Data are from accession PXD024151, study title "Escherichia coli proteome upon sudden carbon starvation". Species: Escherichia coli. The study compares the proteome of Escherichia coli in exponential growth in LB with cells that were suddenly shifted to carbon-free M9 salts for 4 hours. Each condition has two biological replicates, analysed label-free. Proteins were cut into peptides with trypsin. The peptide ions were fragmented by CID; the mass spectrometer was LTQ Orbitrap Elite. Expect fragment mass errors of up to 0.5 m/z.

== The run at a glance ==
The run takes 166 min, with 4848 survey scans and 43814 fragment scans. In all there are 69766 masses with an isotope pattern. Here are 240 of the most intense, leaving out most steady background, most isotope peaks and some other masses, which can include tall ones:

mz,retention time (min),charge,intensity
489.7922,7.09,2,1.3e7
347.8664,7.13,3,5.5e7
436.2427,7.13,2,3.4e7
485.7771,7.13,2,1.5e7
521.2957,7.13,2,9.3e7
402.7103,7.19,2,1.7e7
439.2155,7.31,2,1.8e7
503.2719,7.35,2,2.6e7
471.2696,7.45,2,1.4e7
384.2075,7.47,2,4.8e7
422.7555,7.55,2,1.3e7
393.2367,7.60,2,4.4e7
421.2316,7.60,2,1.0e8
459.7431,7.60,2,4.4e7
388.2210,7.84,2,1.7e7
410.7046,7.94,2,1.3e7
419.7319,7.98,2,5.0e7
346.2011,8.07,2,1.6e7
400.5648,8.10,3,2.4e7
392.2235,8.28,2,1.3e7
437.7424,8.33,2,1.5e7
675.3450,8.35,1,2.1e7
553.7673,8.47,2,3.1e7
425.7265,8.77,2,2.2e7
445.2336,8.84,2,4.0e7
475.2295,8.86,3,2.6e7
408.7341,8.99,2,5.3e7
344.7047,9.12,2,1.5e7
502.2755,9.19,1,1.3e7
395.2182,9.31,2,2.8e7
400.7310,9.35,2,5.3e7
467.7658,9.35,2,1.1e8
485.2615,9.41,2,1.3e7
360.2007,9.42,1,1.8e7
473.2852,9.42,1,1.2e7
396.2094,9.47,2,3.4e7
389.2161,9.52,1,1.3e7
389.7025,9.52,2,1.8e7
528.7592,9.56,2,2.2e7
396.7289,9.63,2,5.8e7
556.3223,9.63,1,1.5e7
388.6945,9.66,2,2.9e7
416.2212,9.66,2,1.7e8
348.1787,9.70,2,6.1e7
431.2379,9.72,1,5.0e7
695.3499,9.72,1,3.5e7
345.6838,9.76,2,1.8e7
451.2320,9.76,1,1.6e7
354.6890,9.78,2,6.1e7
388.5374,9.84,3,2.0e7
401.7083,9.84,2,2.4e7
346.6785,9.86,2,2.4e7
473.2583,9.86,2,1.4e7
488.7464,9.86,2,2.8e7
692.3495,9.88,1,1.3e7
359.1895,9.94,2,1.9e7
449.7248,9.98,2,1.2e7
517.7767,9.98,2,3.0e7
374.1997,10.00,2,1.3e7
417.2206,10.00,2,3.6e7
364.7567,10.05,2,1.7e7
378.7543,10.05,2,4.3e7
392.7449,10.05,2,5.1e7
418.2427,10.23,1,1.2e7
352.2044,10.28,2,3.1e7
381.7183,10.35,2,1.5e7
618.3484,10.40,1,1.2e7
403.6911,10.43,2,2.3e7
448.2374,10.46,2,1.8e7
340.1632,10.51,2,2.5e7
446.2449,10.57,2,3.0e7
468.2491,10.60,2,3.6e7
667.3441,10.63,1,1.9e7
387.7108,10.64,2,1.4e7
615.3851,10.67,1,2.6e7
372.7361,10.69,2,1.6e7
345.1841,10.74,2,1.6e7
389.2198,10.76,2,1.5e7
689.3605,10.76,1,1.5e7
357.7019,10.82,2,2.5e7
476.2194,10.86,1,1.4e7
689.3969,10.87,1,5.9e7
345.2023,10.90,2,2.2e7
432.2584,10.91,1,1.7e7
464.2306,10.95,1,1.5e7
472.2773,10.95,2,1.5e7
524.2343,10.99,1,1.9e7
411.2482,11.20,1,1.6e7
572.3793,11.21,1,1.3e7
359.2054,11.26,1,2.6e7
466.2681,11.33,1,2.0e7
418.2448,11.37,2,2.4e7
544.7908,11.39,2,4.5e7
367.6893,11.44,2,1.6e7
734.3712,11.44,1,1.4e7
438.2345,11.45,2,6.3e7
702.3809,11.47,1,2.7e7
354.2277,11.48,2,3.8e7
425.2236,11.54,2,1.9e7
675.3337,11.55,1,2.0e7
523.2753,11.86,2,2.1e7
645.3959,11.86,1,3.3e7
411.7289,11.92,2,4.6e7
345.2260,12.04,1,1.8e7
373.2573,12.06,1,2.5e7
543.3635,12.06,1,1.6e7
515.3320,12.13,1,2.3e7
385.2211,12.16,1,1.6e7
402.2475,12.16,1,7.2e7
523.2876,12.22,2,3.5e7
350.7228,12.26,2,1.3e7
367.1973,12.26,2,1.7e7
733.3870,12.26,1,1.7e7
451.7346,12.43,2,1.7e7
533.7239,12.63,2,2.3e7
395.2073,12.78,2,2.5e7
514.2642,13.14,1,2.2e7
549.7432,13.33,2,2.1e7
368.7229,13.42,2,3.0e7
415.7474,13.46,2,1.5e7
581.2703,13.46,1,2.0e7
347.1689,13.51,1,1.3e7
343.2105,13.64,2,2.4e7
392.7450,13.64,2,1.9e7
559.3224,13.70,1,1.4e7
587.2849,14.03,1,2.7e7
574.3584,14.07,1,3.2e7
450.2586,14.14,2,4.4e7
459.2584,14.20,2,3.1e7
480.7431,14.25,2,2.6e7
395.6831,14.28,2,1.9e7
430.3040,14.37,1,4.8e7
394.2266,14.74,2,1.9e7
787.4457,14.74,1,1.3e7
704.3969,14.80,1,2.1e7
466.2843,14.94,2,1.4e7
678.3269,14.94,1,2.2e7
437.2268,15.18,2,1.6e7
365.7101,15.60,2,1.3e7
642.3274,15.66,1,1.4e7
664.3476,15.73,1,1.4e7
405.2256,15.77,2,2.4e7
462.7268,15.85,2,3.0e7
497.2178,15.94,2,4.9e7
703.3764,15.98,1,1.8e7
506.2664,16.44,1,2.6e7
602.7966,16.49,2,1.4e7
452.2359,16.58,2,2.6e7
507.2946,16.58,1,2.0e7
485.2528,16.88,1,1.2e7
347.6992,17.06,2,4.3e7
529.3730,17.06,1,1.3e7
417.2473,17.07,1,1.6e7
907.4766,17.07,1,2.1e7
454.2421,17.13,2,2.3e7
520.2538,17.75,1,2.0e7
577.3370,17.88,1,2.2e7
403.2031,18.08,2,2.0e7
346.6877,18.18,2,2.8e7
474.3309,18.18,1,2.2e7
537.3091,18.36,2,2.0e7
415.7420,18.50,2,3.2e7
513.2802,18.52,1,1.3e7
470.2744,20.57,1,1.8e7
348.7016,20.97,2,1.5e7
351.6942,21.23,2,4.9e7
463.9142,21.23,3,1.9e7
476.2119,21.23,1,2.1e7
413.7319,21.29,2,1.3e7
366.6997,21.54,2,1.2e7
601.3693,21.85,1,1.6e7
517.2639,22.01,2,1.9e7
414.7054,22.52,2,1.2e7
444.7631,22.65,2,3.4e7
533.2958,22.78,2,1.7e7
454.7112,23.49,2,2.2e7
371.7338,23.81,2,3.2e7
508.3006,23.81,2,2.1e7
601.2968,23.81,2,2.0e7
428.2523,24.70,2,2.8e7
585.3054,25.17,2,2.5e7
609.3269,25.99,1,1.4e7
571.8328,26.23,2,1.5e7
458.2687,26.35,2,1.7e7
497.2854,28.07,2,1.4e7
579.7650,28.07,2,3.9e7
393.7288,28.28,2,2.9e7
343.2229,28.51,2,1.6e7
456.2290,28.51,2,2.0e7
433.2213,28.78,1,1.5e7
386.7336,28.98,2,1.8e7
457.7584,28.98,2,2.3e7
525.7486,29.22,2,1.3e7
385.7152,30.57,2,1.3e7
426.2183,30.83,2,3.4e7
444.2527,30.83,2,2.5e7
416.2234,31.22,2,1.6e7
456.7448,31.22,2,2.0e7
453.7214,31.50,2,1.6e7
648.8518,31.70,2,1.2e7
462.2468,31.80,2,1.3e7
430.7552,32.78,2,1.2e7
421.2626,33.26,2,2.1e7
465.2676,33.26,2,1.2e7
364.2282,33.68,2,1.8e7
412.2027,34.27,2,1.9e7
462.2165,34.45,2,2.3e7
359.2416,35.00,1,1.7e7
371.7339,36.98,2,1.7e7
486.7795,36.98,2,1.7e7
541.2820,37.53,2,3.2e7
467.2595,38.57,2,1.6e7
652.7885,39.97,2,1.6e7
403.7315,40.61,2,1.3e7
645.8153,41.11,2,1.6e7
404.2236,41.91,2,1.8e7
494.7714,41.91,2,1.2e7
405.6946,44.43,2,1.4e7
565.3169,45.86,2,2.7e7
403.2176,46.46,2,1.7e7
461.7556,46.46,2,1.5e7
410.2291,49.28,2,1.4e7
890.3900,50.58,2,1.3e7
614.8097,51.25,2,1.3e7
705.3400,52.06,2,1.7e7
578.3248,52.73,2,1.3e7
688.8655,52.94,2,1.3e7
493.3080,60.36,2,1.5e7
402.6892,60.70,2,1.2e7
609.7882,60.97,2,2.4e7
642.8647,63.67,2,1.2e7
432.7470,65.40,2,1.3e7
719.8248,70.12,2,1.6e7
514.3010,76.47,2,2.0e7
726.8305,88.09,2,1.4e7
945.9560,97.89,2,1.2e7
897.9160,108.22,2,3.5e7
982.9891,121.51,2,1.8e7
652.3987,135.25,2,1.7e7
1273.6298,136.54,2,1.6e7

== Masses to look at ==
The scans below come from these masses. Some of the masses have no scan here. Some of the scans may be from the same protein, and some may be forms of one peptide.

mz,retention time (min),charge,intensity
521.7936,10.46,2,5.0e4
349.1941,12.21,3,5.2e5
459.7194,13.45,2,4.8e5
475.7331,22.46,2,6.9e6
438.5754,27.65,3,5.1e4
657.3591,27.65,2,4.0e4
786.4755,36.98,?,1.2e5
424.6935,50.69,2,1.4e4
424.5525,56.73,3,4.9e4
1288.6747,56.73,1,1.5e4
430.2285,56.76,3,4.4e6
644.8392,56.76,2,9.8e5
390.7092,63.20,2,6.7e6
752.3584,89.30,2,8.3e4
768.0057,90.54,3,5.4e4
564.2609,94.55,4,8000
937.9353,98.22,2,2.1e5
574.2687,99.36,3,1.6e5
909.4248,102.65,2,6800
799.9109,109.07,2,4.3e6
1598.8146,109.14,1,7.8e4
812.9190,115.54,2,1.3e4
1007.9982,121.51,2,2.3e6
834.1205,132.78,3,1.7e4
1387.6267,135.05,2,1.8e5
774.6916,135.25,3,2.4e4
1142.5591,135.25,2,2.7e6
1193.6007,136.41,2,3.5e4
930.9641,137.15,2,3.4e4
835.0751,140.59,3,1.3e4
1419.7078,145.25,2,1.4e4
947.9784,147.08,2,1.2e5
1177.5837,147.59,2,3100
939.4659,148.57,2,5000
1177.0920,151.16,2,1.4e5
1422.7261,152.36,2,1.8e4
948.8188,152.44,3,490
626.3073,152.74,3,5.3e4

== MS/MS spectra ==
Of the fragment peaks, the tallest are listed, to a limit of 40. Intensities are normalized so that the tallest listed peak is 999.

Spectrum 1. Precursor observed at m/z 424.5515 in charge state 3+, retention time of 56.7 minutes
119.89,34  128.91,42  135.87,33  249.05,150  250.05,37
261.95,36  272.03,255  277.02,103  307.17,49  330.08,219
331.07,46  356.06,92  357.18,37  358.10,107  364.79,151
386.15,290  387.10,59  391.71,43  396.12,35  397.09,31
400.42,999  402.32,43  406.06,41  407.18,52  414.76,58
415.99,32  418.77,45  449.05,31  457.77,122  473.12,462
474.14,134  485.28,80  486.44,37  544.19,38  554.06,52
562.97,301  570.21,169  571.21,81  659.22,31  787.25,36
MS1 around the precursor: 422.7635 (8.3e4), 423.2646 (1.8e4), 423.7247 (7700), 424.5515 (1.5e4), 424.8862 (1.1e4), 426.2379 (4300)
Assignment: FN(-17.03)IDADKVNPR
Estimated probability: 0.65
Protein: Pyruvate dehydrogenase E1 component (aceE, P0AFG9), if the peptide is right
Annotated peaks: 272.03 -> y2; 307.17 -> y5++; 330.08 -> a3 or b6++; 358.10 -> b3; 364.79 -> y6++; 386.15 -> y3; 387.10 -> y3 iso1; 400.42 -> y7++; 457.77 -> y8++; 473.12 -> b4; 474.14 -> b4 iso1; 485.28 -> y4; 544.19 -> b5; 562.97 -> y10++; 659.22 -> b6; 787.25 -> b7

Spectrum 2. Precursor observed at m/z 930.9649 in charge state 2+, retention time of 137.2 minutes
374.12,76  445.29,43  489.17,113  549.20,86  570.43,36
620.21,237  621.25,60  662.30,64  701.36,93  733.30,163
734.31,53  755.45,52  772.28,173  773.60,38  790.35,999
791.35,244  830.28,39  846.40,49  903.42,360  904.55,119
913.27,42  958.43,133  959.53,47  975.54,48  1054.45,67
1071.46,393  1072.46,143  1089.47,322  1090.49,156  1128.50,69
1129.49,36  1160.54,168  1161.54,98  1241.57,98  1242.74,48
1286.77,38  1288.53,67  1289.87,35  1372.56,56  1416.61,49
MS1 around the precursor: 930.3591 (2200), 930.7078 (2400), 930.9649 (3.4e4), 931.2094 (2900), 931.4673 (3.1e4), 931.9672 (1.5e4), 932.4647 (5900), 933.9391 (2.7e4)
Assignment: AMLEQQAWIGLMDQAR
Estimated probability: 0.99
Protein: Protein HemY (hemY, P0ACB9)
Annotated peaks: 374.12 -> y3; 445.29 -> b4; 489.17 -> y4; 620.21 -> y5; 621.25 -> y5 iso1; 701.36 -> b6; 733.30 -> y6; 734.31 -> y6 iso1; 772.28 -> b7; 773.60 -> y13++; 790.35 -> y7; 791.35 -> y7 iso1; 903.42 -> y8; 904.55 -> y8 iso1; 958.43 -> b8; 959.53 -> b8 iso1; 1054.45 -> b9-NH3; 1071.46 -> b9; 1089.47 -> y9; 1090.49 -> y9 iso1; 1128.50 -> b10; 1129.49 -> b10 iso1; 1160.54 -> y10; 1161.54 -> y10 iso1; 1241.57 -> b11; 1242.74 -> b11 iso1; 1288.53 -> y11; 1372.56 -> b12; 1416.61 -> y12

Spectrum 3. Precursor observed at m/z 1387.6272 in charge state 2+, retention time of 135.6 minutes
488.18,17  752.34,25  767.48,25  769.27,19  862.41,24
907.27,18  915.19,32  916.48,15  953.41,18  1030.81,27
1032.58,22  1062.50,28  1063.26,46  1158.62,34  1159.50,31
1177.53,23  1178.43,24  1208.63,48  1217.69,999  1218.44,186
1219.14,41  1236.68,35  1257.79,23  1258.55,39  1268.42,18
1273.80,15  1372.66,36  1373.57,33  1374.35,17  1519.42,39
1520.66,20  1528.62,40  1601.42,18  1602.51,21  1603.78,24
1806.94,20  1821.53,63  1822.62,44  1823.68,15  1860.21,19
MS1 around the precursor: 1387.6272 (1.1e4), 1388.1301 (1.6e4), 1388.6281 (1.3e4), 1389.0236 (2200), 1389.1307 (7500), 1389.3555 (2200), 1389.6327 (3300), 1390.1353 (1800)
Assignment: NLIPPTMWGYNDDVQDYTYDPEK
Estimated probability: 0.99
Protein: Dipeptide-binding protein (dppA, P23847)
Annotated peaks: 752.34 -> y6; 767.48 -> b7; 1158.62 -> y9; 1159.50 -> y9 iso1; 1208.63 -> y20-H2O++; 1217.69 -> y20++; 1257.79 -> y10; 1372.66 -> y11; 1373.57 -> y11 iso1

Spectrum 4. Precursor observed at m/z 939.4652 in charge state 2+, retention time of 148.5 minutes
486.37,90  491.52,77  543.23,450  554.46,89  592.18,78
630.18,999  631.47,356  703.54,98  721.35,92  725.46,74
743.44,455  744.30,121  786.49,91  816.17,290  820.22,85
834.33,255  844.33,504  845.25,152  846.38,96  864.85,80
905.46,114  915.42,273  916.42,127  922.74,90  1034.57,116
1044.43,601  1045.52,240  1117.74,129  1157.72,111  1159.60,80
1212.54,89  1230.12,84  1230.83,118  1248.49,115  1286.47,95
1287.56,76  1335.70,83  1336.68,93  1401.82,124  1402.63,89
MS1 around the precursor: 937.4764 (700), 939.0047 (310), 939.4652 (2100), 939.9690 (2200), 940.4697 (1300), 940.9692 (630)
Assignment: TFDLDELVTTLSGGN(-17.03)GAGK
Estimated probability: 0.65
Protein: Chromosome partition protein MukB (mukB, P22523), if the peptide is right
Annotated peaks: 486.37 -> y6; 543.23 -> y7; 592.18 -> b5; 630.18 -> y8; 721.35 -> b6; 725.46 -> y9-H2O; 743.44 -> y9; 744.30 -> y9 iso1; 816.17 -> b7-H2O; 834.33 -> b7; 844.33 -> y10; 845.25 -> y10 iso1; 905.46 -> a8; 915.42 -> b8-H2O; 916.42 -> b8-H2O iso1; 1034.57 -> b9; 1044.43 -> y12; 1045.52 -> y12 iso1; 1157.72 -> y13; 1248.49 -> b11; 1286.47 -> y14; 1287.56 -> y14 iso1; 1335.70 -> b12; 1401.82 -> y15; 1402.63 -> y15 iso1

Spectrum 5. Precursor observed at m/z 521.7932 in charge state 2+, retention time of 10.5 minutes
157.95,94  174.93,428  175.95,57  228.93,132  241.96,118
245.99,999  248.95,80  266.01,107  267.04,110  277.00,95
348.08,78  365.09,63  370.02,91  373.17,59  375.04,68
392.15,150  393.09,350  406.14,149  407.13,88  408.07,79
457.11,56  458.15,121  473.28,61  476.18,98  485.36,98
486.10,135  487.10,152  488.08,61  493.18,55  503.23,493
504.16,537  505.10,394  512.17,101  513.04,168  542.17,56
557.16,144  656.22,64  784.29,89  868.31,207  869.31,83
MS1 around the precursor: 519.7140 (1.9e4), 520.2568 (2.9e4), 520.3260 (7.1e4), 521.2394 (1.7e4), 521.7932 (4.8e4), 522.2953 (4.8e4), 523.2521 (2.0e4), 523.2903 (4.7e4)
Assignment: LQQVAGRDR
Estimated probability: 0.95
Protein: Chromosome partition protein MukB (mukB, P22523)
Annotated peaks: 157.95 -> y1-NH3; 174.93 -> y1; 241.96 -> b2; 370.02 -> b3; 392.15 -> y7-H2O++; 486.10 -> y4-NH3; 503.23 -> y4; 512.17 -> a5; 557.16 -> y5-NH3; 656.22 -> y6-NH3; 784.29 -> y7-NH3; 868.31 -> b8; 869.31 -> b8 iso1

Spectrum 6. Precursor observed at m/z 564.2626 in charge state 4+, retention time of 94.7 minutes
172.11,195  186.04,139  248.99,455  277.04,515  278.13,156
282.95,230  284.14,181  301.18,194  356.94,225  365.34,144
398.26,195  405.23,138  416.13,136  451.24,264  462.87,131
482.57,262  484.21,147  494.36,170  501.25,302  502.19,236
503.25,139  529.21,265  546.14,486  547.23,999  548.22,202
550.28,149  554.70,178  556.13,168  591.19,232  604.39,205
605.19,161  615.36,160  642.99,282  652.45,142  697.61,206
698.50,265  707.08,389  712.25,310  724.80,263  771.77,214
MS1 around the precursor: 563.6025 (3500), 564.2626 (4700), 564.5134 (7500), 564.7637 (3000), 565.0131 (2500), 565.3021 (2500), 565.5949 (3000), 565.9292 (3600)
Assignment: DGQDC(+57.02)ERWNMLHPLETPR
Estimated probability: 0.99
Protein: Pyruvate dehydrogenase E1 component (aceE, P0AFG9)
Annotated peaks: 282.95 -> b3-H2O; 301.18 -> b3; 356.94 -> y6++; 365.34 -> y9+++; 416.13 -> b4; 484.21 -> y4-H2O; 547.23 -> y9++; 604.39 -> y10++; 615.36 -> y5; 697.61 -> y11++; 712.25 -> y6; 771.77 -> b12++

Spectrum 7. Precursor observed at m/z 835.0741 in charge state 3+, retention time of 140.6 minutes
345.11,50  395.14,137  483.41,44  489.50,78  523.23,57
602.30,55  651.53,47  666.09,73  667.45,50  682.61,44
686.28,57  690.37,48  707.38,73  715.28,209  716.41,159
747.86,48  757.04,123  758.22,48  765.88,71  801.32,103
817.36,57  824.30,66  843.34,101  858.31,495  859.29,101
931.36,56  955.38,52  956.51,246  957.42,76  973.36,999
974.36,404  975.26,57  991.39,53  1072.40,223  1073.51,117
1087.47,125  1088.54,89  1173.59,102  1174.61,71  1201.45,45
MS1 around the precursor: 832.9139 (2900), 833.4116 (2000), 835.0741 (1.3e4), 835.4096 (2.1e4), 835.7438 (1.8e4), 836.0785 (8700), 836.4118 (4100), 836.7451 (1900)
Assignment: DTSGKLIQLMNETVDGDYQTFK
Estimated probability: 0.99
Protein: Pyruvate dehydrogenase E1 component (aceE, P0AFG9)
Annotated peaks: 395.14 -> y3; 523.23 -> y4; 602.30 -> b6; 686.28 -> y5; 707.38 -> b13-H2O++; 715.28 -> b7; 757.04 -> b14-H2O++ or y20-H2O+++; 801.32 -> y6; 843.34 -> b8; 858.31 -> y7; 859.29 -> y7 iso1; 955.38 -> y8-H2O; 956.51 -> b9; 957.42 -> b9 iso1; 973.36 -> y8; 974.36 -> y8 iso1; 991.39 -> b18++; 1072.40 -> y9; 1073.51 -> y9 iso1; 1087.47 -> b10; 1088.54 -> b10 iso1; 1173.59 -> y10 or a11; 1201.45 -> b11

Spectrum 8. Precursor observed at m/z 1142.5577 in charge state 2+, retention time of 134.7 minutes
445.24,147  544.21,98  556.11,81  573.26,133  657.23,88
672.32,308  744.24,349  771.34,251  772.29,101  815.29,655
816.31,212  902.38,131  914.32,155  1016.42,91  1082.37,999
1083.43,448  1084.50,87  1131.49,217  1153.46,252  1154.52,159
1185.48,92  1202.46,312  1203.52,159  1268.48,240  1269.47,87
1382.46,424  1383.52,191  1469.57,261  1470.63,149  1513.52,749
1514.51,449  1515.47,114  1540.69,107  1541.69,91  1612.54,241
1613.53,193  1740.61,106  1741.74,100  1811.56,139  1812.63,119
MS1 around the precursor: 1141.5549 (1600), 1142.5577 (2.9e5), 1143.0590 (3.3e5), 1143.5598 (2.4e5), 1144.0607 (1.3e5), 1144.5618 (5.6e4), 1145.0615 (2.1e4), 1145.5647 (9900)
Assignment: VPYIAQVMNDAPAVASTDYMK
Estimated probability: 0.99
Protein: Pyruvate dehydrogenase E1 component (aceE, P0AFG9)
Annotated peaks: 445.24 -> a4; 544.21 -> b5; 556.11 -> y4; 657.23 -> y5; 672.32 -> b6; 744.24 -> y6; 771.34 -> b7; 772.29 -> b7 iso1; 815.29 -> y7; 816.31 -> y7 iso1; 902.38 -> b8; 914.32 -> y8; 1016.42 -> b9; 1082.37 -> y10; 1083.43 -> y10 iso1; 1131.49 -> b10; 1153.46 -> y11; 1154.52 -> y11 iso1; 1185.48 -> b11-NH3; 1202.46 -> b11; 1203.52 -> b11 iso1; 1268.48 -> y12; 1269.47 -> y12 iso1; 1382.46 -> y13; 1383.52 -> y13 iso1; 1469.57 -> b14; 1470.63 -> b14 iso1; 1513.52 -> y14; 1514.51 -> y14 iso1; 1540.69 -> b15; 1541.69 -> b15 iso1; 1612.54 -> y15; 1613.53 -> y15 iso1; 1740.61 -> y16; 1741.74 -> y16 iso1

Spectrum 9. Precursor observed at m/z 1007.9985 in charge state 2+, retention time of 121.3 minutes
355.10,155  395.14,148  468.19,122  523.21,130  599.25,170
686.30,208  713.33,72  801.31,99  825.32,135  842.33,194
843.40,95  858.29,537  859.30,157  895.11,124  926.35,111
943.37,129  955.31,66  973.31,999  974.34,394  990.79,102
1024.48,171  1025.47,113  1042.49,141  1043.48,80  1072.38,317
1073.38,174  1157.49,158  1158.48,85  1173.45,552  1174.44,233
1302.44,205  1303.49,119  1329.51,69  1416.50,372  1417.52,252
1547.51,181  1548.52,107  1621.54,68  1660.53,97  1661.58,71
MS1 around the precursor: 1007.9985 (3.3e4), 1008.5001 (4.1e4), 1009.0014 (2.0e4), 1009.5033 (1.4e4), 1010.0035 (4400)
Compared with scan 7, this peptide measures about 488.22 Da lighter. The peaks in common include scan 7's y3, y4, y5, y6, y7, y8 and y9. Shifted by that mass: that scan's b8 to 355.10 (b3 here), b9 to 468.19 (b4 here), b10 to 599.25 (b5 here), b11 to 713.33 (b6 here).
Assignment: LIQLMNETVDGDYQTFK
Estimated probability: 0.99
Protein: Pyruvate dehydrogenase E1 component (aceE, P0AFG9)
Annotated peaks: 355.10 -> b3; 395.14 -> y3; 468.19 -> b4; 523.21 -> y4; 599.25 -> b5; 686.30 -> y5; 713.33 -> b6; 801.31 -> y6; 825.32 -> b7-NH3; 842.33 -> b7; 843.40 -> b7 iso1; 858.29 -> y7; 859.30 -> y7 iso1; 895.11 -> y15++; 926.35 -> b8-NH3; 943.37 -> b8; 955.31 -> y8-H2O; 973.31 -> y8; 974.34 -> y8 iso1; 1024.48 -> b9-H2O; 1042.49 -> b9; 1043.48 -> b9 iso1; 1072.38 -> y9; 1073.38 -> y9 iso1; 1157.49 -> b10; 1158.48 -> b10 iso1; 1173.45 -> y10; 1174.44 -> y10 iso1; 1302.44 -> y11; 1303.49 -> y11 iso1; 1329.51 -> b12; 1416.50 -> y12; 1417.52 -> y12 iso1; 1547.51 -> y13; 1548.52 -> y13 iso1; 1660.53 -> y14; 1661.58 -> y14 iso1

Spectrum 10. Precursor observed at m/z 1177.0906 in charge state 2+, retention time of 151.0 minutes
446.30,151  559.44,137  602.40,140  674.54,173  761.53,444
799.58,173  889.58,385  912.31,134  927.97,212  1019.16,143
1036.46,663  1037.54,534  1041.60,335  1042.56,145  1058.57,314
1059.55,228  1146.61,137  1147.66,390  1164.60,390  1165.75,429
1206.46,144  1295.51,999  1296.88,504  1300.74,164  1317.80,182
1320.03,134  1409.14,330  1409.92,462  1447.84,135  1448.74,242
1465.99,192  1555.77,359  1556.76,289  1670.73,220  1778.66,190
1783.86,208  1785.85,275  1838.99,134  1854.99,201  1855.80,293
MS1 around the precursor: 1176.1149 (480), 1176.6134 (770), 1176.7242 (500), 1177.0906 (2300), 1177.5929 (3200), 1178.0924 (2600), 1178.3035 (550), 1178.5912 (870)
Assignment: VDGGAVANNFLMQFQSDILGTR
Estimated probability: 0.99
Protein: Glycerol kinase (glpK, P0A6F4)
Annotated peaks: 446.30 -> y4; 559.44 -> y5; 674.54 -> y6; 761.53 -> y7; 889.58 -> y8; 927.97 -> y16++; 1036.46 -> y9; 1037.54 -> y9 iso1; 1041.60 -> y19++; 1058.57 -> b11; 1059.55 -> b11 iso1; 1146.61 -> y10-H2O; 1164.60 -> y10; 1295.51 -> y11; 1300.74 -> b13-NH3; 1317.80 -> b13; 1409.14 -> y12; 1447.84 -> b14-NH3; 1555.77 -> y13; 1556.76 -> y13 iso1; 1783.86 -> y15; 1854.99 -> y16

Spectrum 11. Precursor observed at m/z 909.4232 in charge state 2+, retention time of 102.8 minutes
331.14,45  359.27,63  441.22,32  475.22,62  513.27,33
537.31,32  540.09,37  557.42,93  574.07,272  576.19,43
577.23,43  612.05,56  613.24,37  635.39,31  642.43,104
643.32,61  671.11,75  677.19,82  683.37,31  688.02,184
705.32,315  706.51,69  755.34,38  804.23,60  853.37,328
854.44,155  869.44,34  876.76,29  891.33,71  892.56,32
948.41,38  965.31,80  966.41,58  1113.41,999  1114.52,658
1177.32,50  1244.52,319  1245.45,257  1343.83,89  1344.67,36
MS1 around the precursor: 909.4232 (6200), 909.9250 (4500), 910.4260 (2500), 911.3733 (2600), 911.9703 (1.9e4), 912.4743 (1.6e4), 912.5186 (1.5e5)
Assignment: NECQVMPYPNPADIAR
Estimated probability: 0.90
Protein: Dipeptide-binding protein (dppA, P23847)
Annotated peaks: 359.27 -> y3; 475.22 -> b4; 557.42 -> y10++; 574.07 -> b5; 642.43 -> y6; 677.19 -> a6; 688.02 -> b6-NH3; 705.32 -> b6; 706.51 -> b6 iso1; 853.37 -> y8; 854.44 -> y8 iso1; 948.41 -> b8-NH3; 965.31 -> b8; 966.41 -> b8 iso1; 1113.41 -> y10; 1114.52 -> y10 iso1; 1244.52 -> y11; 1245.45 -> y11 iso1; 1343.83 -> y12

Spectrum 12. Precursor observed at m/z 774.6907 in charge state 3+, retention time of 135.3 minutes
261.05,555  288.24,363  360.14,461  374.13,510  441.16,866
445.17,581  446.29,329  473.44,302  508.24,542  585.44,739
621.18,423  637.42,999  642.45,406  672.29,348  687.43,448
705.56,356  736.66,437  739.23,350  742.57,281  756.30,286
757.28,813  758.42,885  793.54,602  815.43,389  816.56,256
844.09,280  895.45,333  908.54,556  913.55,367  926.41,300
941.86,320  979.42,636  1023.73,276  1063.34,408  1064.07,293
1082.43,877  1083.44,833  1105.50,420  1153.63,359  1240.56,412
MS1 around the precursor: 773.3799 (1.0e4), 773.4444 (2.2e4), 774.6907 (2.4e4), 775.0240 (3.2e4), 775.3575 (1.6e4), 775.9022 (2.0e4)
Assignment: VPYIAQVMNDAPAVASTDYMK with a potassium ion in place of a proton (+37.956 Da); the site is not settled
Estimated probability: 0.40
Protein: Pyruvate dehydrogenase E1 component (aceE, P0AFG9), if the peptide is right
Annotated peaks: 360.14 -> b3; 441.16 -> y3; 585.44 -> b10++; 621.18 -> b11++; 672.29 -> b6; 815.43 -> y7; 816.56 -> y7 iso1; 941.86 -> b18++; 1063.34 -> y19++; 1082.43 -> y10; 1153.63 -> y11; 1240.56 -> b11

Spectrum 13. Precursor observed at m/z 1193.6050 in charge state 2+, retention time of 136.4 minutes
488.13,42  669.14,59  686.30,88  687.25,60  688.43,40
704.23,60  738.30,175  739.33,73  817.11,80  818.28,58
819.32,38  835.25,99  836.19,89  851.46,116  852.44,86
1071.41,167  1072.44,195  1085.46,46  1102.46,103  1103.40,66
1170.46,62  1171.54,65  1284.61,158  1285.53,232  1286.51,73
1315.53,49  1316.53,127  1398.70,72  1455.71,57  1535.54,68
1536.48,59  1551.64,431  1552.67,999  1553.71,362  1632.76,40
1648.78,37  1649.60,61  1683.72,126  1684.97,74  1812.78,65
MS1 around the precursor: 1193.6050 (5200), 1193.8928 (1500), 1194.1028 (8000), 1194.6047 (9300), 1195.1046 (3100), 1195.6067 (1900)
Assignment: SINLM(+15.99)EMPGLNVGYLSYNVQK
Estimated probability: 0.80
Lower-ranked matches: SINLMEM(+15.99)PGLNVGYLSYNVQK - 0.10
The peaks do not settle the modification site.
Protein: Dipeptide-binding protein (dppA, P23847)
Annotated peaks, assuming the first: 488.13 -> y4; 686.30 -> b6-H2O; 704.23 -> b6; 738.30 -> y6; 739.33 -> y6 iso1; 835.25 -> b7; 851.46 -> y7; 1071.41 -> y9; 1085.46 -> b10-NH3; 1102.46 -> b10; 1103.40 -> b10 iso1; 1170.46 -> y10; 1284.61 -> y11; 1315.53 -> b12; 1535.54 -> b14; 1536.48 -> b14 iso1; 1551.64 -> y14; 1648.78 -> b15

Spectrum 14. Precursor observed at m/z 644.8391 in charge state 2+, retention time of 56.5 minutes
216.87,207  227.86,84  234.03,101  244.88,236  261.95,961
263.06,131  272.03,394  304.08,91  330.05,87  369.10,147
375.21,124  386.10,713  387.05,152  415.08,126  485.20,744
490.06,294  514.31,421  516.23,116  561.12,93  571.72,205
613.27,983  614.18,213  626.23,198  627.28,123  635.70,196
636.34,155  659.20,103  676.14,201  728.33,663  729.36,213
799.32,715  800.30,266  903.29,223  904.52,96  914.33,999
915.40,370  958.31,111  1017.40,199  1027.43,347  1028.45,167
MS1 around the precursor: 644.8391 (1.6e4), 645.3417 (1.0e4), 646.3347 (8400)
Assignment: FNIDADKVNPR
Estimated probability: 0.99
Protein: Pyruvate dehydrogenase E1 component (aceE, P0AFG9)
Annotated peaks: 234.03 -> a2; 261.95 -> b2; 272.03 -> y2; 369.10 -> y3-NH3; 375.21 -> b3; 386.10 -> y3; 387.05 -> y3 iso1; 485.20 -> y4; 490.06 -> b4; 514.31 -> y9++; 561.12 -> b5; 571.72 -> y10++; 613.27 -> y5; 614.18 -> y5 iso1; 635.70 -> precursor-H2O++; 659.20 -> b6-NH3; 676.14 -> b6; 728.33 -> y6; 729.36 -> y6 iso1; 799.32 -> y7; 800.30 -> y7 iso1; 903.29 -> b8; 914.33 -> y8; 915.40 -> y8 iso1; 1017.40 -> b9; 1027.43 -> y9; 1028.45 -> y9 iso1

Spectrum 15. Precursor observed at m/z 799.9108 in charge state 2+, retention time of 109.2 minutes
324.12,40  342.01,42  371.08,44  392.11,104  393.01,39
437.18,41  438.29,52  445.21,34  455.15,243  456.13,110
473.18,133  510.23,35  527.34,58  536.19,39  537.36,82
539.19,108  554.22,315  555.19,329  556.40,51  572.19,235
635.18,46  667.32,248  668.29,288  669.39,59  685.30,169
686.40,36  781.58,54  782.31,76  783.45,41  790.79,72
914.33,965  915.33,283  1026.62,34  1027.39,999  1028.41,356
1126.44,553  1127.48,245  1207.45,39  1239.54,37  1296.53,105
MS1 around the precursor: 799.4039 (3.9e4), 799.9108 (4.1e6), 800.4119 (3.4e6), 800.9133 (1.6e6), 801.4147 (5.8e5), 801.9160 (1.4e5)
Assignment: SNTGLVIDPYFSGTK
Estimated probability: 0.99
Protein: Glycerol kinase (glpK, P0A6F4)
Annotated peaks: 342.01 -> b4-H2O; 392.11 -> y4; 393.01 -> y4 iso1; 445.21 -> a5; 455.15 -> b5-H2O; 473.18 -> b5; 539.19 -> y5; 554.22 -> b6-H2O; 555.19 -> b6-NH3; 572.19 -> b6; 667.32 -> b7-H2O; 668.29 -> b7-NH3; 669.39 -> b7-NH3 iso1; 685.30 -> b7; 686.40 -> b7 iso1; 790.79 -> precursor-H2O++; 914.33 -> y8; 915.33 -> y8 iso1; 1027.39 -> y9; 1028.41 -> y9 iso1; 1126.44 -> y10; 1127.48 -> y10 iso1; 1207.45 -> b11; 1239.54 -> y11; 1296.53 -> y12

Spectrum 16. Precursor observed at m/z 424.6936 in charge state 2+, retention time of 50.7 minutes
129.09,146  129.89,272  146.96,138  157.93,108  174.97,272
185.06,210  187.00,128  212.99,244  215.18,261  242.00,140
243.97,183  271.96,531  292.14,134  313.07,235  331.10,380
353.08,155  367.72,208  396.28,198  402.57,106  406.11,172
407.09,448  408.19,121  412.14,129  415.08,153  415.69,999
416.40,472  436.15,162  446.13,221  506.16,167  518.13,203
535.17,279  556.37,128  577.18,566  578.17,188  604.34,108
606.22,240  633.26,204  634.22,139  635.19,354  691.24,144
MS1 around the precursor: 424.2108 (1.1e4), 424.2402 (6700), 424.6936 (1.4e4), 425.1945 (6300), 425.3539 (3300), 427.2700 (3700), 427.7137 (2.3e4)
Assignment: (+26.02)-MNMDGVR
Estimated probability: 0.90
Protein: Pyruvate dehydrogenase E1 component (aceE, P0AFG9)
Annotated peaks: 129.89 -> a1; 157.93 -> b1; 174.97 -> y1; 243.97 -> a2; 271.96 -> b2; 313.07 -> y3-H2O; 331.10 -> y3; 415.69 -> precursor-H2O++; 416.40 -> precursor-NH3++; 446.13 -> y4; 518.13 -> b4; 577.18 -> y5; 578.17 -> y5 iso1; 691.24 -> y6

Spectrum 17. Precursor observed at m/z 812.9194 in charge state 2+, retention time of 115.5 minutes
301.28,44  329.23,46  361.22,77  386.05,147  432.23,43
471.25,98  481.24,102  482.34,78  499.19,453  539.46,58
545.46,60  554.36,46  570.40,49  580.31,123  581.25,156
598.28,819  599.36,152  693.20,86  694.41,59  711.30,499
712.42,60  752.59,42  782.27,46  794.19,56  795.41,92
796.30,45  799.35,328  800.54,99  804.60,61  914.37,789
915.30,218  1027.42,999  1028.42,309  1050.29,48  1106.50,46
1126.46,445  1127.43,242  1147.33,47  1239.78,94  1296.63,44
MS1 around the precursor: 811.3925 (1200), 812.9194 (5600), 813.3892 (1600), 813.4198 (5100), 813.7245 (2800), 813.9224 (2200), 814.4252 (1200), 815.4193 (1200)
Against scan 15, this peptide measures about 26.02 Da heavier. Shared peaks include that scan's y8, y9, y10, y11 and y12. Moved by the same mass: that scan's b5 to 499.19, b6 to 598.28, b7 to 711.30.
Assignment: (+26.02)-SNTGLVIDPYFSGTK
Estimated probability: 0.55
Protein: Glycerol kinase (glpK, P0A6F4), if the peptide is right
Annotated peaks: 329.23 -> b3; 386.05 -> b4; 471.25 -> a5; 481.24 -> b5-H2O; 499.19 -> b5; 570.40 -> a6; 580.31 -> b6-H2O; 581.25 -> b6-NH3; 598.28 -> b6; 599.36 -> b6 iso1; 693.20 -> b7-H2O; 711.30 -> b7; 712.42 -> b7 iso1; 782.27 -> y7-NH3; 799.35 -> y7; 800.54 -> y7 iso1; 914.37 -> y8; 915.30 -> y8 iso1; 1027.42 -> y9; 1028.42 -> y9 iso1; 1126.46 -> y10; 1127.43 -> y10 iso1; 1239.78 -> y11; 1296.63 -> y12

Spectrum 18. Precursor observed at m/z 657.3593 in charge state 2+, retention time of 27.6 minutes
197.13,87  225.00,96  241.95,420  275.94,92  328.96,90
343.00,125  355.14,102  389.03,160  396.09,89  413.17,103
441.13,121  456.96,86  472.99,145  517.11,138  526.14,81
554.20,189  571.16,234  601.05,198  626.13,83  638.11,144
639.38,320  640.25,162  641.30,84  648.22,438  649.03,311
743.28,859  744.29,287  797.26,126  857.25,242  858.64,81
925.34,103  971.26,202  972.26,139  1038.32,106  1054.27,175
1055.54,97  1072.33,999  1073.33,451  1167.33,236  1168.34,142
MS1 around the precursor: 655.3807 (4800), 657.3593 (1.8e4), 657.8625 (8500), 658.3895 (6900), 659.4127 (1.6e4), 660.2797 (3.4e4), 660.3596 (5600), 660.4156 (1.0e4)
Assignment: LKTNNPEQLEK
Estimated probability: 0.99
Protein: Protein HemY (hemY, P0ACB9)
Annotated peaks: 225.00 -> b2-NH3; 241.95 -> b2; 275.94 -> y2; 343.00 -> b3; 389.03 -> y3; 456.96 -> b4; 517.11 -> y4; 554.20 -> b5-NH3; 571.16 -> b5; 648.22 -> precursor-H2O++; 743.28 -> y6; 744.29 -> y6 iso1; 797.26 -> b7; 857.25 -> y7; 925.34 -> b8; 971.26 -> y8; 972.26 -> y8 iso1; 1038.32 -> b9; 1072.33 -> y9; 1073.33 -> y9 iso1; 1167.33 -> b10; 1168.34 -> b10 iso1

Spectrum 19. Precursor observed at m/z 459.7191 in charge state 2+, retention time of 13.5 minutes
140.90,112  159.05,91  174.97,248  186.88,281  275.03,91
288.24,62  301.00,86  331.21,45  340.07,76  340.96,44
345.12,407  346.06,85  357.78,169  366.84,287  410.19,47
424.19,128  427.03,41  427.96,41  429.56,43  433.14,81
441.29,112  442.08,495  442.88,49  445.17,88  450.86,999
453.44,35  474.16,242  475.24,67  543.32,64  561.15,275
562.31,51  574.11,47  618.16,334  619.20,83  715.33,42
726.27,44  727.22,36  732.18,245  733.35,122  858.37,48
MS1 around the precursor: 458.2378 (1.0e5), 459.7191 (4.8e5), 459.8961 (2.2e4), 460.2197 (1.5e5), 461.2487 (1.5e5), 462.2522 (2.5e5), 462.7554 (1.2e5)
Assignment: ADNGSEGLR
Estimated probability: 0.99
Protein: Protein HemY (hemY, P0ACB9)
Annotated peaks: 159.05 -> a2; 174.97 -> y1; 186.88 -> b2; 288.24 -> y2; 301.00 -> b3; 340.07 -> b4-H2O; 345.12 -> y3; 366.84 -> y7++; 424.19 -> y8++; 427.03 -> b5-H2O; 427.96 -> b5-NH3; 445.17 -> b5; 450.86 -> precursor-H2O++; 474.16 -> y4; 475.24 -> y4 iso1; 561.15 -> y5; 562.31 -> y5 iso1; 574.11 -> b6; 618.16 -> y6; 619.20 -> y6 iso1; 715.33 -> y7-NH3; 726.27 -> b8-H2O; 732.18 -> y7; 733.35 -> y7 iso1

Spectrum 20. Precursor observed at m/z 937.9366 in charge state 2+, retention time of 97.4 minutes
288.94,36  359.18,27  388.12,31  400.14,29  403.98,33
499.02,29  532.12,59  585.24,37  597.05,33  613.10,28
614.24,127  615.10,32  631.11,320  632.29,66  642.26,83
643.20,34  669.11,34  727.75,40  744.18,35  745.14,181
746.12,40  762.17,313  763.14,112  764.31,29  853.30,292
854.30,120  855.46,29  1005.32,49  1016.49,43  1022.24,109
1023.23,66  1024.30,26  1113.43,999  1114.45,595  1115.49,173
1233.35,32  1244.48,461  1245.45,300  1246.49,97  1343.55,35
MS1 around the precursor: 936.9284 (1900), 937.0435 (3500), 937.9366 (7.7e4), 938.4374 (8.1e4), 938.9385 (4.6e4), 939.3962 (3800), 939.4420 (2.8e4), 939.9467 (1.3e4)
Against scan 11, the neutral mass is about 57.03 Da heavier. Recurring here: that scan's y3, y6, y8, y10, y11 and y12. Shifted by that mass: scan 11's b4 to 532.12, b5 to 631.11, b6 to 762.17, b8 to 1022.24.
Assignment: NEC(+57.02)QVMPYPNPADIAR
Estimated probability: 0.99
Protein: Dipeptide-binding protein (dppA, P23847)
Annotated peaks: 359.18 -> y3; 403.98 -> b3; 532.12 -> b4; 613.10 -> b5-H2O; 631.11 -> b5; 632.29 -> b5 iso1; 642.26 -> y6; 643.20 -> y6 iso1; 744.18 -> b6-H2O; 745.14 -> b6-NH3; 746.12 -> b6-NH3 iso1; 762.17 -> b6; 763.14 -> b6 iso1; 853.30 -> y8; 854.30 -> y8 iso1; 1005.32 -> b8-NH3; 1016.49 -> y9; 1022.24 -> b8; 1023.23 -> b8 iso1; 1113.43 -> y10; 1114.45 -> y10 iso1; 1233.35 -> b10; 1244.48 -> y11; 1245.45 -> y11 iso1; 1343.55 -> y12

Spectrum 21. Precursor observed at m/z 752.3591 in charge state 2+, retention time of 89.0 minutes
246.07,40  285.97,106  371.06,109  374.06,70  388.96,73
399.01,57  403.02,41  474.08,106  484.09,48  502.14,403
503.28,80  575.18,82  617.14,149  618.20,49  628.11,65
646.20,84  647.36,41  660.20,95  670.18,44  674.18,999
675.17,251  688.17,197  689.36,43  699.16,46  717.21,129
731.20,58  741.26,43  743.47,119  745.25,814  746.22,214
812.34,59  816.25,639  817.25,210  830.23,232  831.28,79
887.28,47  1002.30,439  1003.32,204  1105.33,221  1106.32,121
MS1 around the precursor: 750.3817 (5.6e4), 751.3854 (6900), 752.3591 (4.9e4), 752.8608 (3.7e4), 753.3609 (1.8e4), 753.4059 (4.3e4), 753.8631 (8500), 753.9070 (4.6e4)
Assignment: IGDLCWAAGDQQAR
Estimated probability: 0.99
Protein: Pyruvate dehydrogenase E1 component (aceE, P0AFG9)
Annotated peaks: 246.07 -> y2; 285.97 -> b3; 371.06 -> a4; 374.06 -> y3; 399.01 -> b4; 474.08 -> a5; 502.14 -> y4 or b5; 617.14 -> y5; 618.20 -> y5 iso1; 660.20 -> a6; 670.18 -> b6-H2O; 674.18 -> y6; 675.17 -> y6 iso1; 688.17 -> b6; 689.36 -> b6 iso1; 731.20 -> a7; 741.26 -> b7-H2O; 743.47 -> precursor-H2O++; 745.25 -> y7; 746.22 -> y7 iso1; 812.34 -> b8-H2O; 816.25 -> y8; 817.25 -> y8 iso1; 830.23 -> b8; 831.28 -> b8 iso1; 887.28 -> b9; 1002.30 -> y9; 1003.32 -> y9 iso1; 1105.33 -> y10; 1106.32 -> y10 iso1

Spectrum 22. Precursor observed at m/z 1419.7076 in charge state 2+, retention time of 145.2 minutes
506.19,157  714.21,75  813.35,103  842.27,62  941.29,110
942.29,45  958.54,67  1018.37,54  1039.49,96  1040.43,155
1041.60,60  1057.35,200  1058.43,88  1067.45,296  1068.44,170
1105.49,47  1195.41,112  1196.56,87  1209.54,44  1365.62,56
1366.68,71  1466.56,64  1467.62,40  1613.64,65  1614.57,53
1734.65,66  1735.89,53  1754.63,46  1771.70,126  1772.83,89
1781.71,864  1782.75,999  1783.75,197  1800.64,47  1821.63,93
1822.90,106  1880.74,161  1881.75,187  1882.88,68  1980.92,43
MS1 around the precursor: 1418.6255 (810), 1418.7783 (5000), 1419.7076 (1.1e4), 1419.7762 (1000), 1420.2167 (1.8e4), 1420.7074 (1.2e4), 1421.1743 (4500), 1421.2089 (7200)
Assignment: VQNTN(-17.03)GVYVVPAFTGLGAPYWDPYAR
Estimated probability: 0.15
Lower-ranked matches: VQN(-17.03)TNGVYVVPAFTGLGAPYWDPYAR - 0.15; VQ(-17.03)NTNGVYVVPAFTGLGAPYWDPYAR - 0.05
The peaks do not settle the modification site.
Protein: Glycerol kinase (glpK, P0A6F4), if the peptide is right
Annotated peaks, assuming the first: 506.19 -> y4; 842.27 -> b8-NH3; 941.29 -> b9-NH3; 942.29 -> b9-NH3 iso1; 958.54 -> b9; 1039.49 -> b10-H2O; 1040.43 -> b10-NH3; 1041.60 -> b10-NH3 iso1; 1057.35 -> b10; 1058.43 -> b10 iso1; 1067.45 -> y8; 1068.44 -> y8 iso1; 1195.41 -> y10; 1196.56 -> y10 iso1; 1365.62 -> y12; 1466.56 -> y13; 1467.62 -> y13 iso1; 1613.64 -> y14; 1614.57 -> y14 iso1; 1754.63 -> b18-NH3; 1771.70 -> b18; 1772.83 -> b18 iso1; 1781.71 -> y16; 1782.75 -> y16 iso1; 1880.74 -> y17; 1881.75 -> y17 iso1

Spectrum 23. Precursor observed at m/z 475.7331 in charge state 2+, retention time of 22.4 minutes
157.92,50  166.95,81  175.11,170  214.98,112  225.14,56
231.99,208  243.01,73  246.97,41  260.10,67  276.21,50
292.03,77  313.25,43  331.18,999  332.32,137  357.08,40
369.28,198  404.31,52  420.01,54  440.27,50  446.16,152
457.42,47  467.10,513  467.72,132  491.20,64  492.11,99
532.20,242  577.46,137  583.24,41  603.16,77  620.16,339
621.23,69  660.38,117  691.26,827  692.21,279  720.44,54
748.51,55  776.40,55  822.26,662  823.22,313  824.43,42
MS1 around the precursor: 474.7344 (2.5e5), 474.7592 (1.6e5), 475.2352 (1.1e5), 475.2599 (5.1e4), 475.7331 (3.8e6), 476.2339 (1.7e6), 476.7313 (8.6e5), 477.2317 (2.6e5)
Against scan 16, the neutral mass is about 102.08 Da heavier. Recurring here: that scan's y1, y3, y4 and y6. Shifted by that mass: that scan's b1 to 260.10 (b2 here), b4 to 620.16 (b5 here).
Assignment: KMNMDGVR
Estimated probability: 0.99
Protein: Pyruvate dehydrogenase E1 component (aceE, P0AFG9)
Annotated peaks: 175.11 -> y1; 231.99 -> a2; 243.01 -> b2-NH3; 260.10 -> b2; 313.25 -> y3-H2O; 331.18 -> y3; 357.08 -> b3-NH3; 446.16 -> y4; 467.10 -> precursor-H2O++; 603.16 -> b5-NH3; 620.16 -> b5; 621.23 -> b5 iso1; 691.26 -> y6; 692.21 -> y6 iso1; 776.40 -> b7; 822.26 -> y7; 823.22 -> y7 iso1

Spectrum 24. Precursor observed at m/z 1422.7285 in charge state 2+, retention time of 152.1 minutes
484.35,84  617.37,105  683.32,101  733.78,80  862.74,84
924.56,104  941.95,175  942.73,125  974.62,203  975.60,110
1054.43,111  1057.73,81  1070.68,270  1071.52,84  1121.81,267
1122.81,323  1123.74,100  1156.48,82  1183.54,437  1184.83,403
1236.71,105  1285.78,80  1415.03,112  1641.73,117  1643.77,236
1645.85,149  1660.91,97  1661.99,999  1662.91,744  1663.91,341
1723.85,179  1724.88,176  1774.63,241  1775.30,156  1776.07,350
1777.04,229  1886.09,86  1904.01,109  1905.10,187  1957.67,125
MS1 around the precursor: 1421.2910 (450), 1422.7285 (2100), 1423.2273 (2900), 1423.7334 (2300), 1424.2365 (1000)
Assignment: (-17.03)-QPNFTEKLELPSLQDFGALLEEQSK
Estimated probability: 0.90
Protein: Pyruvate dehydrogenase E1 component (aceE, P0AFG9)
Annotated peaks: 683.32 -> b6-NH3 or y12++; 733.78 -> y6; 862.74 -> b15++; 924.56 -> b8-NH3; 974.62 -> y9; 975.60 -> y9 iso1; 1070.68 -> b9; 1071.52 -> b9 iso1; 1121.81 -> y10; 1183.54 -> b10; 1236.71 -> y11; 1661.99 -> y15; 1662.91 -> y15 iso1; 1723.85 -> b15; 1724.88 -> b15 iso1; 1775.30 -> y16; 1886.09 -> y17-H2O; 1904.01 -> y17

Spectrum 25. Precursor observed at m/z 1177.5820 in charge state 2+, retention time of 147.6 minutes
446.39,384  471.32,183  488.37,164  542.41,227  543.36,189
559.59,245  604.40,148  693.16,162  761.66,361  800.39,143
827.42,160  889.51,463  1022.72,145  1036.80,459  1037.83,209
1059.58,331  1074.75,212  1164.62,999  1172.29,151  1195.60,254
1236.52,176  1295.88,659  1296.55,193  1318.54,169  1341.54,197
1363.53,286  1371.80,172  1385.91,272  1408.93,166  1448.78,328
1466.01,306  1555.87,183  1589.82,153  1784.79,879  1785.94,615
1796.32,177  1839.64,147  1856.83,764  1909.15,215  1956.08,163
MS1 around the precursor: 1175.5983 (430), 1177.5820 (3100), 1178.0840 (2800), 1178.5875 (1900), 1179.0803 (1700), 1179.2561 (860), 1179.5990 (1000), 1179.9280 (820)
Relative to scan 10, this peptide measures about 0.98 Da heavier. The peaks in common include that scan's y5, y7, y8, y9, y10, y11, y12 and y13.
Assignment: VDGGAVANN(+0.98)FLMQFQSDILGTR
Estimated probability: 0.50
Lower-ranked matches: VDGGAVAN(+0.98)NFLMQFQSDILGTR - 0.35
The peaks do not settle the modification site.
Protein: Glycerol kinase (glpK, P0A6F4)
Annotated peaks, assuming the first: 446.39 -> y4; 471.32 -> a6; 542.41 -> a7 or y5-NH3; 559.59 -> y5; 761.66 -> y7; 889.51 -> y8; 1036.80 -> y9; 1037.83 -> y9 iso1; 1059.58 -> b11; 1164.62 -> y10; 1295.88 -> y11; 1318.54 -> b13; 1408.93 -> y12; 1448.78 -> b14-NH3; 1466.01 -> b14; 1555.87 -> y13; 1784.79 -> y15; 1785.94 -> y15 iso1; 1909.15 -> b18

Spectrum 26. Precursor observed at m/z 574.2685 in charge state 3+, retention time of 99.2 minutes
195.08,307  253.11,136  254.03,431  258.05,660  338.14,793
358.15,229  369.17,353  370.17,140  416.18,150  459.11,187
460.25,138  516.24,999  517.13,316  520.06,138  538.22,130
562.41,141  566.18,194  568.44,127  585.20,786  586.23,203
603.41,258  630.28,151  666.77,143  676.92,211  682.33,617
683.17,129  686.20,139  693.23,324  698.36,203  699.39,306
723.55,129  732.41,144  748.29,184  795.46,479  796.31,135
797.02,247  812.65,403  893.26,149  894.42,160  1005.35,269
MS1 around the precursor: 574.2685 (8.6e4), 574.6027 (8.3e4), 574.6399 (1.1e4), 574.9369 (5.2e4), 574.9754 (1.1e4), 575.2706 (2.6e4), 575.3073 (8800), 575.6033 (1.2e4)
Assignment: unassigned

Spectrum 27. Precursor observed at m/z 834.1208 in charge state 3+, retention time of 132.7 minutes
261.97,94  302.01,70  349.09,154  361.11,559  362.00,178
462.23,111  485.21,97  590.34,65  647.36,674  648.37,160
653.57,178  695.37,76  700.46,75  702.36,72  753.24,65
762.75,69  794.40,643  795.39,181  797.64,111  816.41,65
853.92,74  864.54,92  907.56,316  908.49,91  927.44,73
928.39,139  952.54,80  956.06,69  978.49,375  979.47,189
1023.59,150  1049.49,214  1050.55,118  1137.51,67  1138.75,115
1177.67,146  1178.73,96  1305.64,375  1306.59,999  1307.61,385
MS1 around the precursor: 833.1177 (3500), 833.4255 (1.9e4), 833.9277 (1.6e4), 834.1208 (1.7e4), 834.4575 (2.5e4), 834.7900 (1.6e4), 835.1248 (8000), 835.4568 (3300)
Assignment: GGTRIPISGIAGDQQAALFGQLCVK
Estimated probability: 0.99
Protein: Glycerol kinase (glpK, P0A6F4)
Annotated peaks: 349.09 -> y3; 462.23 -> y4; 485.21 -> b5; 590.34 -> y5; 647.36 -> y6; 648.37 -> y6 iso1; 653.57 -> y12++ or b14-H2O++; 695.37 -> b7; 762.75 -> y22+++; 794.40 -> y7; 795.39 -> y7 iso1; 797.64 -> b17++; 853.92 -> b18++; 907.56 -> y8; 908.49 -> y8 iso1; 927.44 -> b19++; 952.54 -> b10; 956.06 -> b20++; 978.49 -> y9; 979.47 -> y9 iso1; 1023.59 -> b11; 1049.49 -> y10; 1050.55 -> y10 iso1; 1177.67 -> y11 or b24++; 1305.64 -> y12

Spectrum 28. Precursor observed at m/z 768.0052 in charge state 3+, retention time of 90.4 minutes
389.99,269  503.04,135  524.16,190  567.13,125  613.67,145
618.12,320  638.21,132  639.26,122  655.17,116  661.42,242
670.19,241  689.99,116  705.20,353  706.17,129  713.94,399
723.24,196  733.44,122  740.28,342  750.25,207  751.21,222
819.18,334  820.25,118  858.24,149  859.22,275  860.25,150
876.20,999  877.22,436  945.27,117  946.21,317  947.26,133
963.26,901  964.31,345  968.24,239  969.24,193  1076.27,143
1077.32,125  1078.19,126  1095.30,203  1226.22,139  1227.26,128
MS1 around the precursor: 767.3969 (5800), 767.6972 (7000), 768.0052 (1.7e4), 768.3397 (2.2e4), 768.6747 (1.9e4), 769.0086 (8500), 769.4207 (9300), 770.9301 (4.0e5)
Assignment: AHFSYSDSAEMLSGNSDLNEK
Estimated probability: 0.99
Protein: Chromosome partition protein MukB (mukB, P22523)
Annotated peaks: 389.99 -> y3; 503.04 -> y4; 613.67 -> b11++; 618.12 -> y5; 670.19 -> b12++; 705.20 -> y6; 706.17 -> y6 iso1; 713.94 -> b13++; 819.18 -> y7; 820.25 -> y7 iso1; 858.24 -> y8-H2O; 859.22 -> y8-NH3; 860.25 -> y8-NH3 iso1; 876.20 -> y8; 877.22 -> y8 iso1; 945.27 -> y9-H2O; 946.21 -> y9-NH3; 947.26 -> y9-NH3 iso1; 963.26 -> y9; 964.31 -> y9 iso1; 1076.27 -> y10; 1078.19 -> b20++; 1095.30 -> b10; 1226.22 -> b11; 1227.26 -> b11 iso1

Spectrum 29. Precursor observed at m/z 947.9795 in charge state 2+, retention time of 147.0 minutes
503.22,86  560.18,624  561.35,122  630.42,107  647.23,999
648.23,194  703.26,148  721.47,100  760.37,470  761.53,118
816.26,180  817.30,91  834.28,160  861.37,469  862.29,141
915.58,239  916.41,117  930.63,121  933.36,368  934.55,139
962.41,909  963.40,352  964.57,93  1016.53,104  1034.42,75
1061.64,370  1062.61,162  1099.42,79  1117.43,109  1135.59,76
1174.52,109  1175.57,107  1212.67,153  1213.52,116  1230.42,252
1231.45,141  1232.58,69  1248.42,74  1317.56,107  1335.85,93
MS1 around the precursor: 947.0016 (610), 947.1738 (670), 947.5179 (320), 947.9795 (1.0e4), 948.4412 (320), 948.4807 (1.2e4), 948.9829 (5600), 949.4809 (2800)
Assignment: TFDLDELVTTLSGGNGAGK
Estimated probability: 0.90
Protein: Chromosome partition protein MukB (mukB, P22523)
Annotated peaks: 503.22 -> y6; 560.18 -> y7; 561.35 -> y7 iso1; 647.23 -> y8; 648.23 -> y8 iso1; 703.26 -> b6-H2O; 760.37 -> y9; 761.53 -> y9 iso1; 816.26 -> b7-H2O; 817.30 -> b7-H2O iso1; 834.28 -> b7; 861.37 -> y10; 862.29 -> y10 iso1; 933.36 -> b8; 934.55 -> b8 iso1; 962.41 -> y11; 963.40 -> y11 iso1; 1034.42 -> b9; 1061.64 -> y12; 1062.61 -> y12 iso1; 1117.43 -> b10-H2O; 1135.59 -> b10; 1174.52 -> y13; 1248.42 -> b11; 1317.56 -> b12-H2O

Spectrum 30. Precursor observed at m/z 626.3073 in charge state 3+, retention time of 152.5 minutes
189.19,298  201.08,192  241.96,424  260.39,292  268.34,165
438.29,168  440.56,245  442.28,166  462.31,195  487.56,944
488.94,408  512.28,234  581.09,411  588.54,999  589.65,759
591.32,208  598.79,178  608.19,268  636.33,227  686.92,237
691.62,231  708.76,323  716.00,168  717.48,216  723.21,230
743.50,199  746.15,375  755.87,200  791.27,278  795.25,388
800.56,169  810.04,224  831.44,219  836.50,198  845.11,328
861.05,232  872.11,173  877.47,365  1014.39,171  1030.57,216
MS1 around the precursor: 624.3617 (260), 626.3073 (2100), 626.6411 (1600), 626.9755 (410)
Assignment: AM(+15.99)LEQQAWIGLMDQAR
Estimated probability: 0.50
Lower-ranked matches: AMLEQQAWIGLM(+15.99)DQAR - 0.10
The peaks do not settle the modification site.
Protein: Protein HemY (hemY, P0ACB9), if the peptide is right
Annotated peaks, assuming the first: 201.08 -> b2-H2O; 487.56 -> b8++; 488.94 -> y4; 581.09 -> y10++; 708.76 -> y12++; 717.48 -> b6; 743.50 -> b13-H2O++

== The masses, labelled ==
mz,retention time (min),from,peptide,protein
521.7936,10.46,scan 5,LQQVAGRDR,mukB
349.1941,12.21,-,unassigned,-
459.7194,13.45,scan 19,ADNGSEGLR,hemY
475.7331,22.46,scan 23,KMNMDGVR,aceE
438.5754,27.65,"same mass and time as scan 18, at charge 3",LKTNNPEQLEK,hemY
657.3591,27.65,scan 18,LKTNNPEQLEK,hemY
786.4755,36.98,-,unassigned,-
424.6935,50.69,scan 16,(+26.02)-MNMDGVR,aceE
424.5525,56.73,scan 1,FN(-17.03)IDADKVNPR (uncertain),"aceE, if the peptide is right"
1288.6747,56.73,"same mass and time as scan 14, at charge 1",FNIDADKVNPR,aceE
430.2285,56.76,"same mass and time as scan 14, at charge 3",FNIDADKVNPR,aceE
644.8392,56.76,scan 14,FNIDADKVNPR,aceE
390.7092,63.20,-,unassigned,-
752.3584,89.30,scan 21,IGDLCWAAGDQQAR,aceE
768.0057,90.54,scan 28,AHFSYSDSAEMLSGNSDLNEK,mukB
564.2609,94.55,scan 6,DGQDC(+57.02)ERWNMLHPLETPR,aceE
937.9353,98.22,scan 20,NEC(+57.02)QVMPYPNPADIAR,dppA
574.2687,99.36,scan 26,unassigned,-
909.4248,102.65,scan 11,NECQVMPYPNPADIAR,dppA
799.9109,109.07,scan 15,SNTGLVIDPYFSGTK,glpK
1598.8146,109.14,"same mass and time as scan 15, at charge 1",SNTGLVIDPYFSGTK,glpK
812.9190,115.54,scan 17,(+26.02)-SNTGLVIDPYFSGTK (uncertain),"glpK, if the peptide is right"
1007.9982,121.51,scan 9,LIQLMNETVDGDYQTFK,aceE
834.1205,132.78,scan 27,GGTRIPISGIAGDQQAALFGQLCVK,glpK
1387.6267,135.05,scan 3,NLIPPTMWGYNDDVQDYTYDPEK,dppA
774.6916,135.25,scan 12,VPYIAQVMNDAPAVASTDYMK + a potassium ion in place of a proton (+37.956 Da) (site open) (only a guess),"aceE, if the peptide is right"
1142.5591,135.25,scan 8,VPYIAQVMNDAPAVASTDYMK,aceE
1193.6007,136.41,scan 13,SINLM(+15.99)EMPGLNVGYLSYNVQK (site uncertain),dppA
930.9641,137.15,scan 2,AMLEQQAWIGLMDQAR,hemY
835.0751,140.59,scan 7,DTSGKLIQLMNETVDGDYQTFK,aceE
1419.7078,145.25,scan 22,VQNTN(-17.03)GVYVVPAFTGLGAPYWDPYAR (only a guess),"glpK, if the peptide is right"
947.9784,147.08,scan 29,TFDLDELVTTLSGGNGAGK,mukB
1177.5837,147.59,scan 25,VDGGAVANN(+0.98)FLMQFQSDILGTR (site uncertain),glpK
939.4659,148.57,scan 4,TFDLDELVTTLSGGN(-17.03)GAGK (uncertain),"mukB, if the peptide is right"
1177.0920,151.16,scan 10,VDGGAVANNFLMQFQSDILGTR,glpK
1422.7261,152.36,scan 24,(-17.03)-QPNFTEKLELPSLQDFGALLEEQSK,aceE
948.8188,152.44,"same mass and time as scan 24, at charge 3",(-17.03)-QPNFTEKLELPSLQDFGALLEEQSK,aceE
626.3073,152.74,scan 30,AM(+15.99)LEQQAWIGLMDQAR (uncertain),"hemY, if the peptide is right"

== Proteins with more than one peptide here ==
- Scans 2, 18 and 19: 3 peptides of Protein HemY (hemY, P0ACB9). These scans cover residues 225-249 and 305-315 of its 398 residues. Scan 30 may belong here too.
- Scans 3, 11, 13 and 20: 3 peptides of Dipeptide-binding protein (dppA, P23847). These scans cover residues 260-275, 281-301 and 336-358 of its 535 residues.
- Scans 5, 28 and 29: 3 peptides of Chromosome partition protein MukB (mukB, P22523). These scans cover residues 22-40, 106-114 and 968-988 of its 1486 residues. Scan 4 may belong here too.
- Scans 6, 7, 8, 9, 14, 16, 21, 23 and 24: 9 peptides of Pyruvate dehydrogenase E1 component (aceE, P0AFG9). These scans cover residues 306-327, 412-419, 467-491, 608-621, 768-806 and 875-885 of its 887 residues. Scans 1 and 12 may belong here too.
- Scans 10, 15, 25 and 27: 3 peptides of Glycerol kinase (glpK, P0A6F4). These scans cover residues 127-141, 234-258 and 409-430 of its 502 residues. Scans 17 and 22 may belong here too.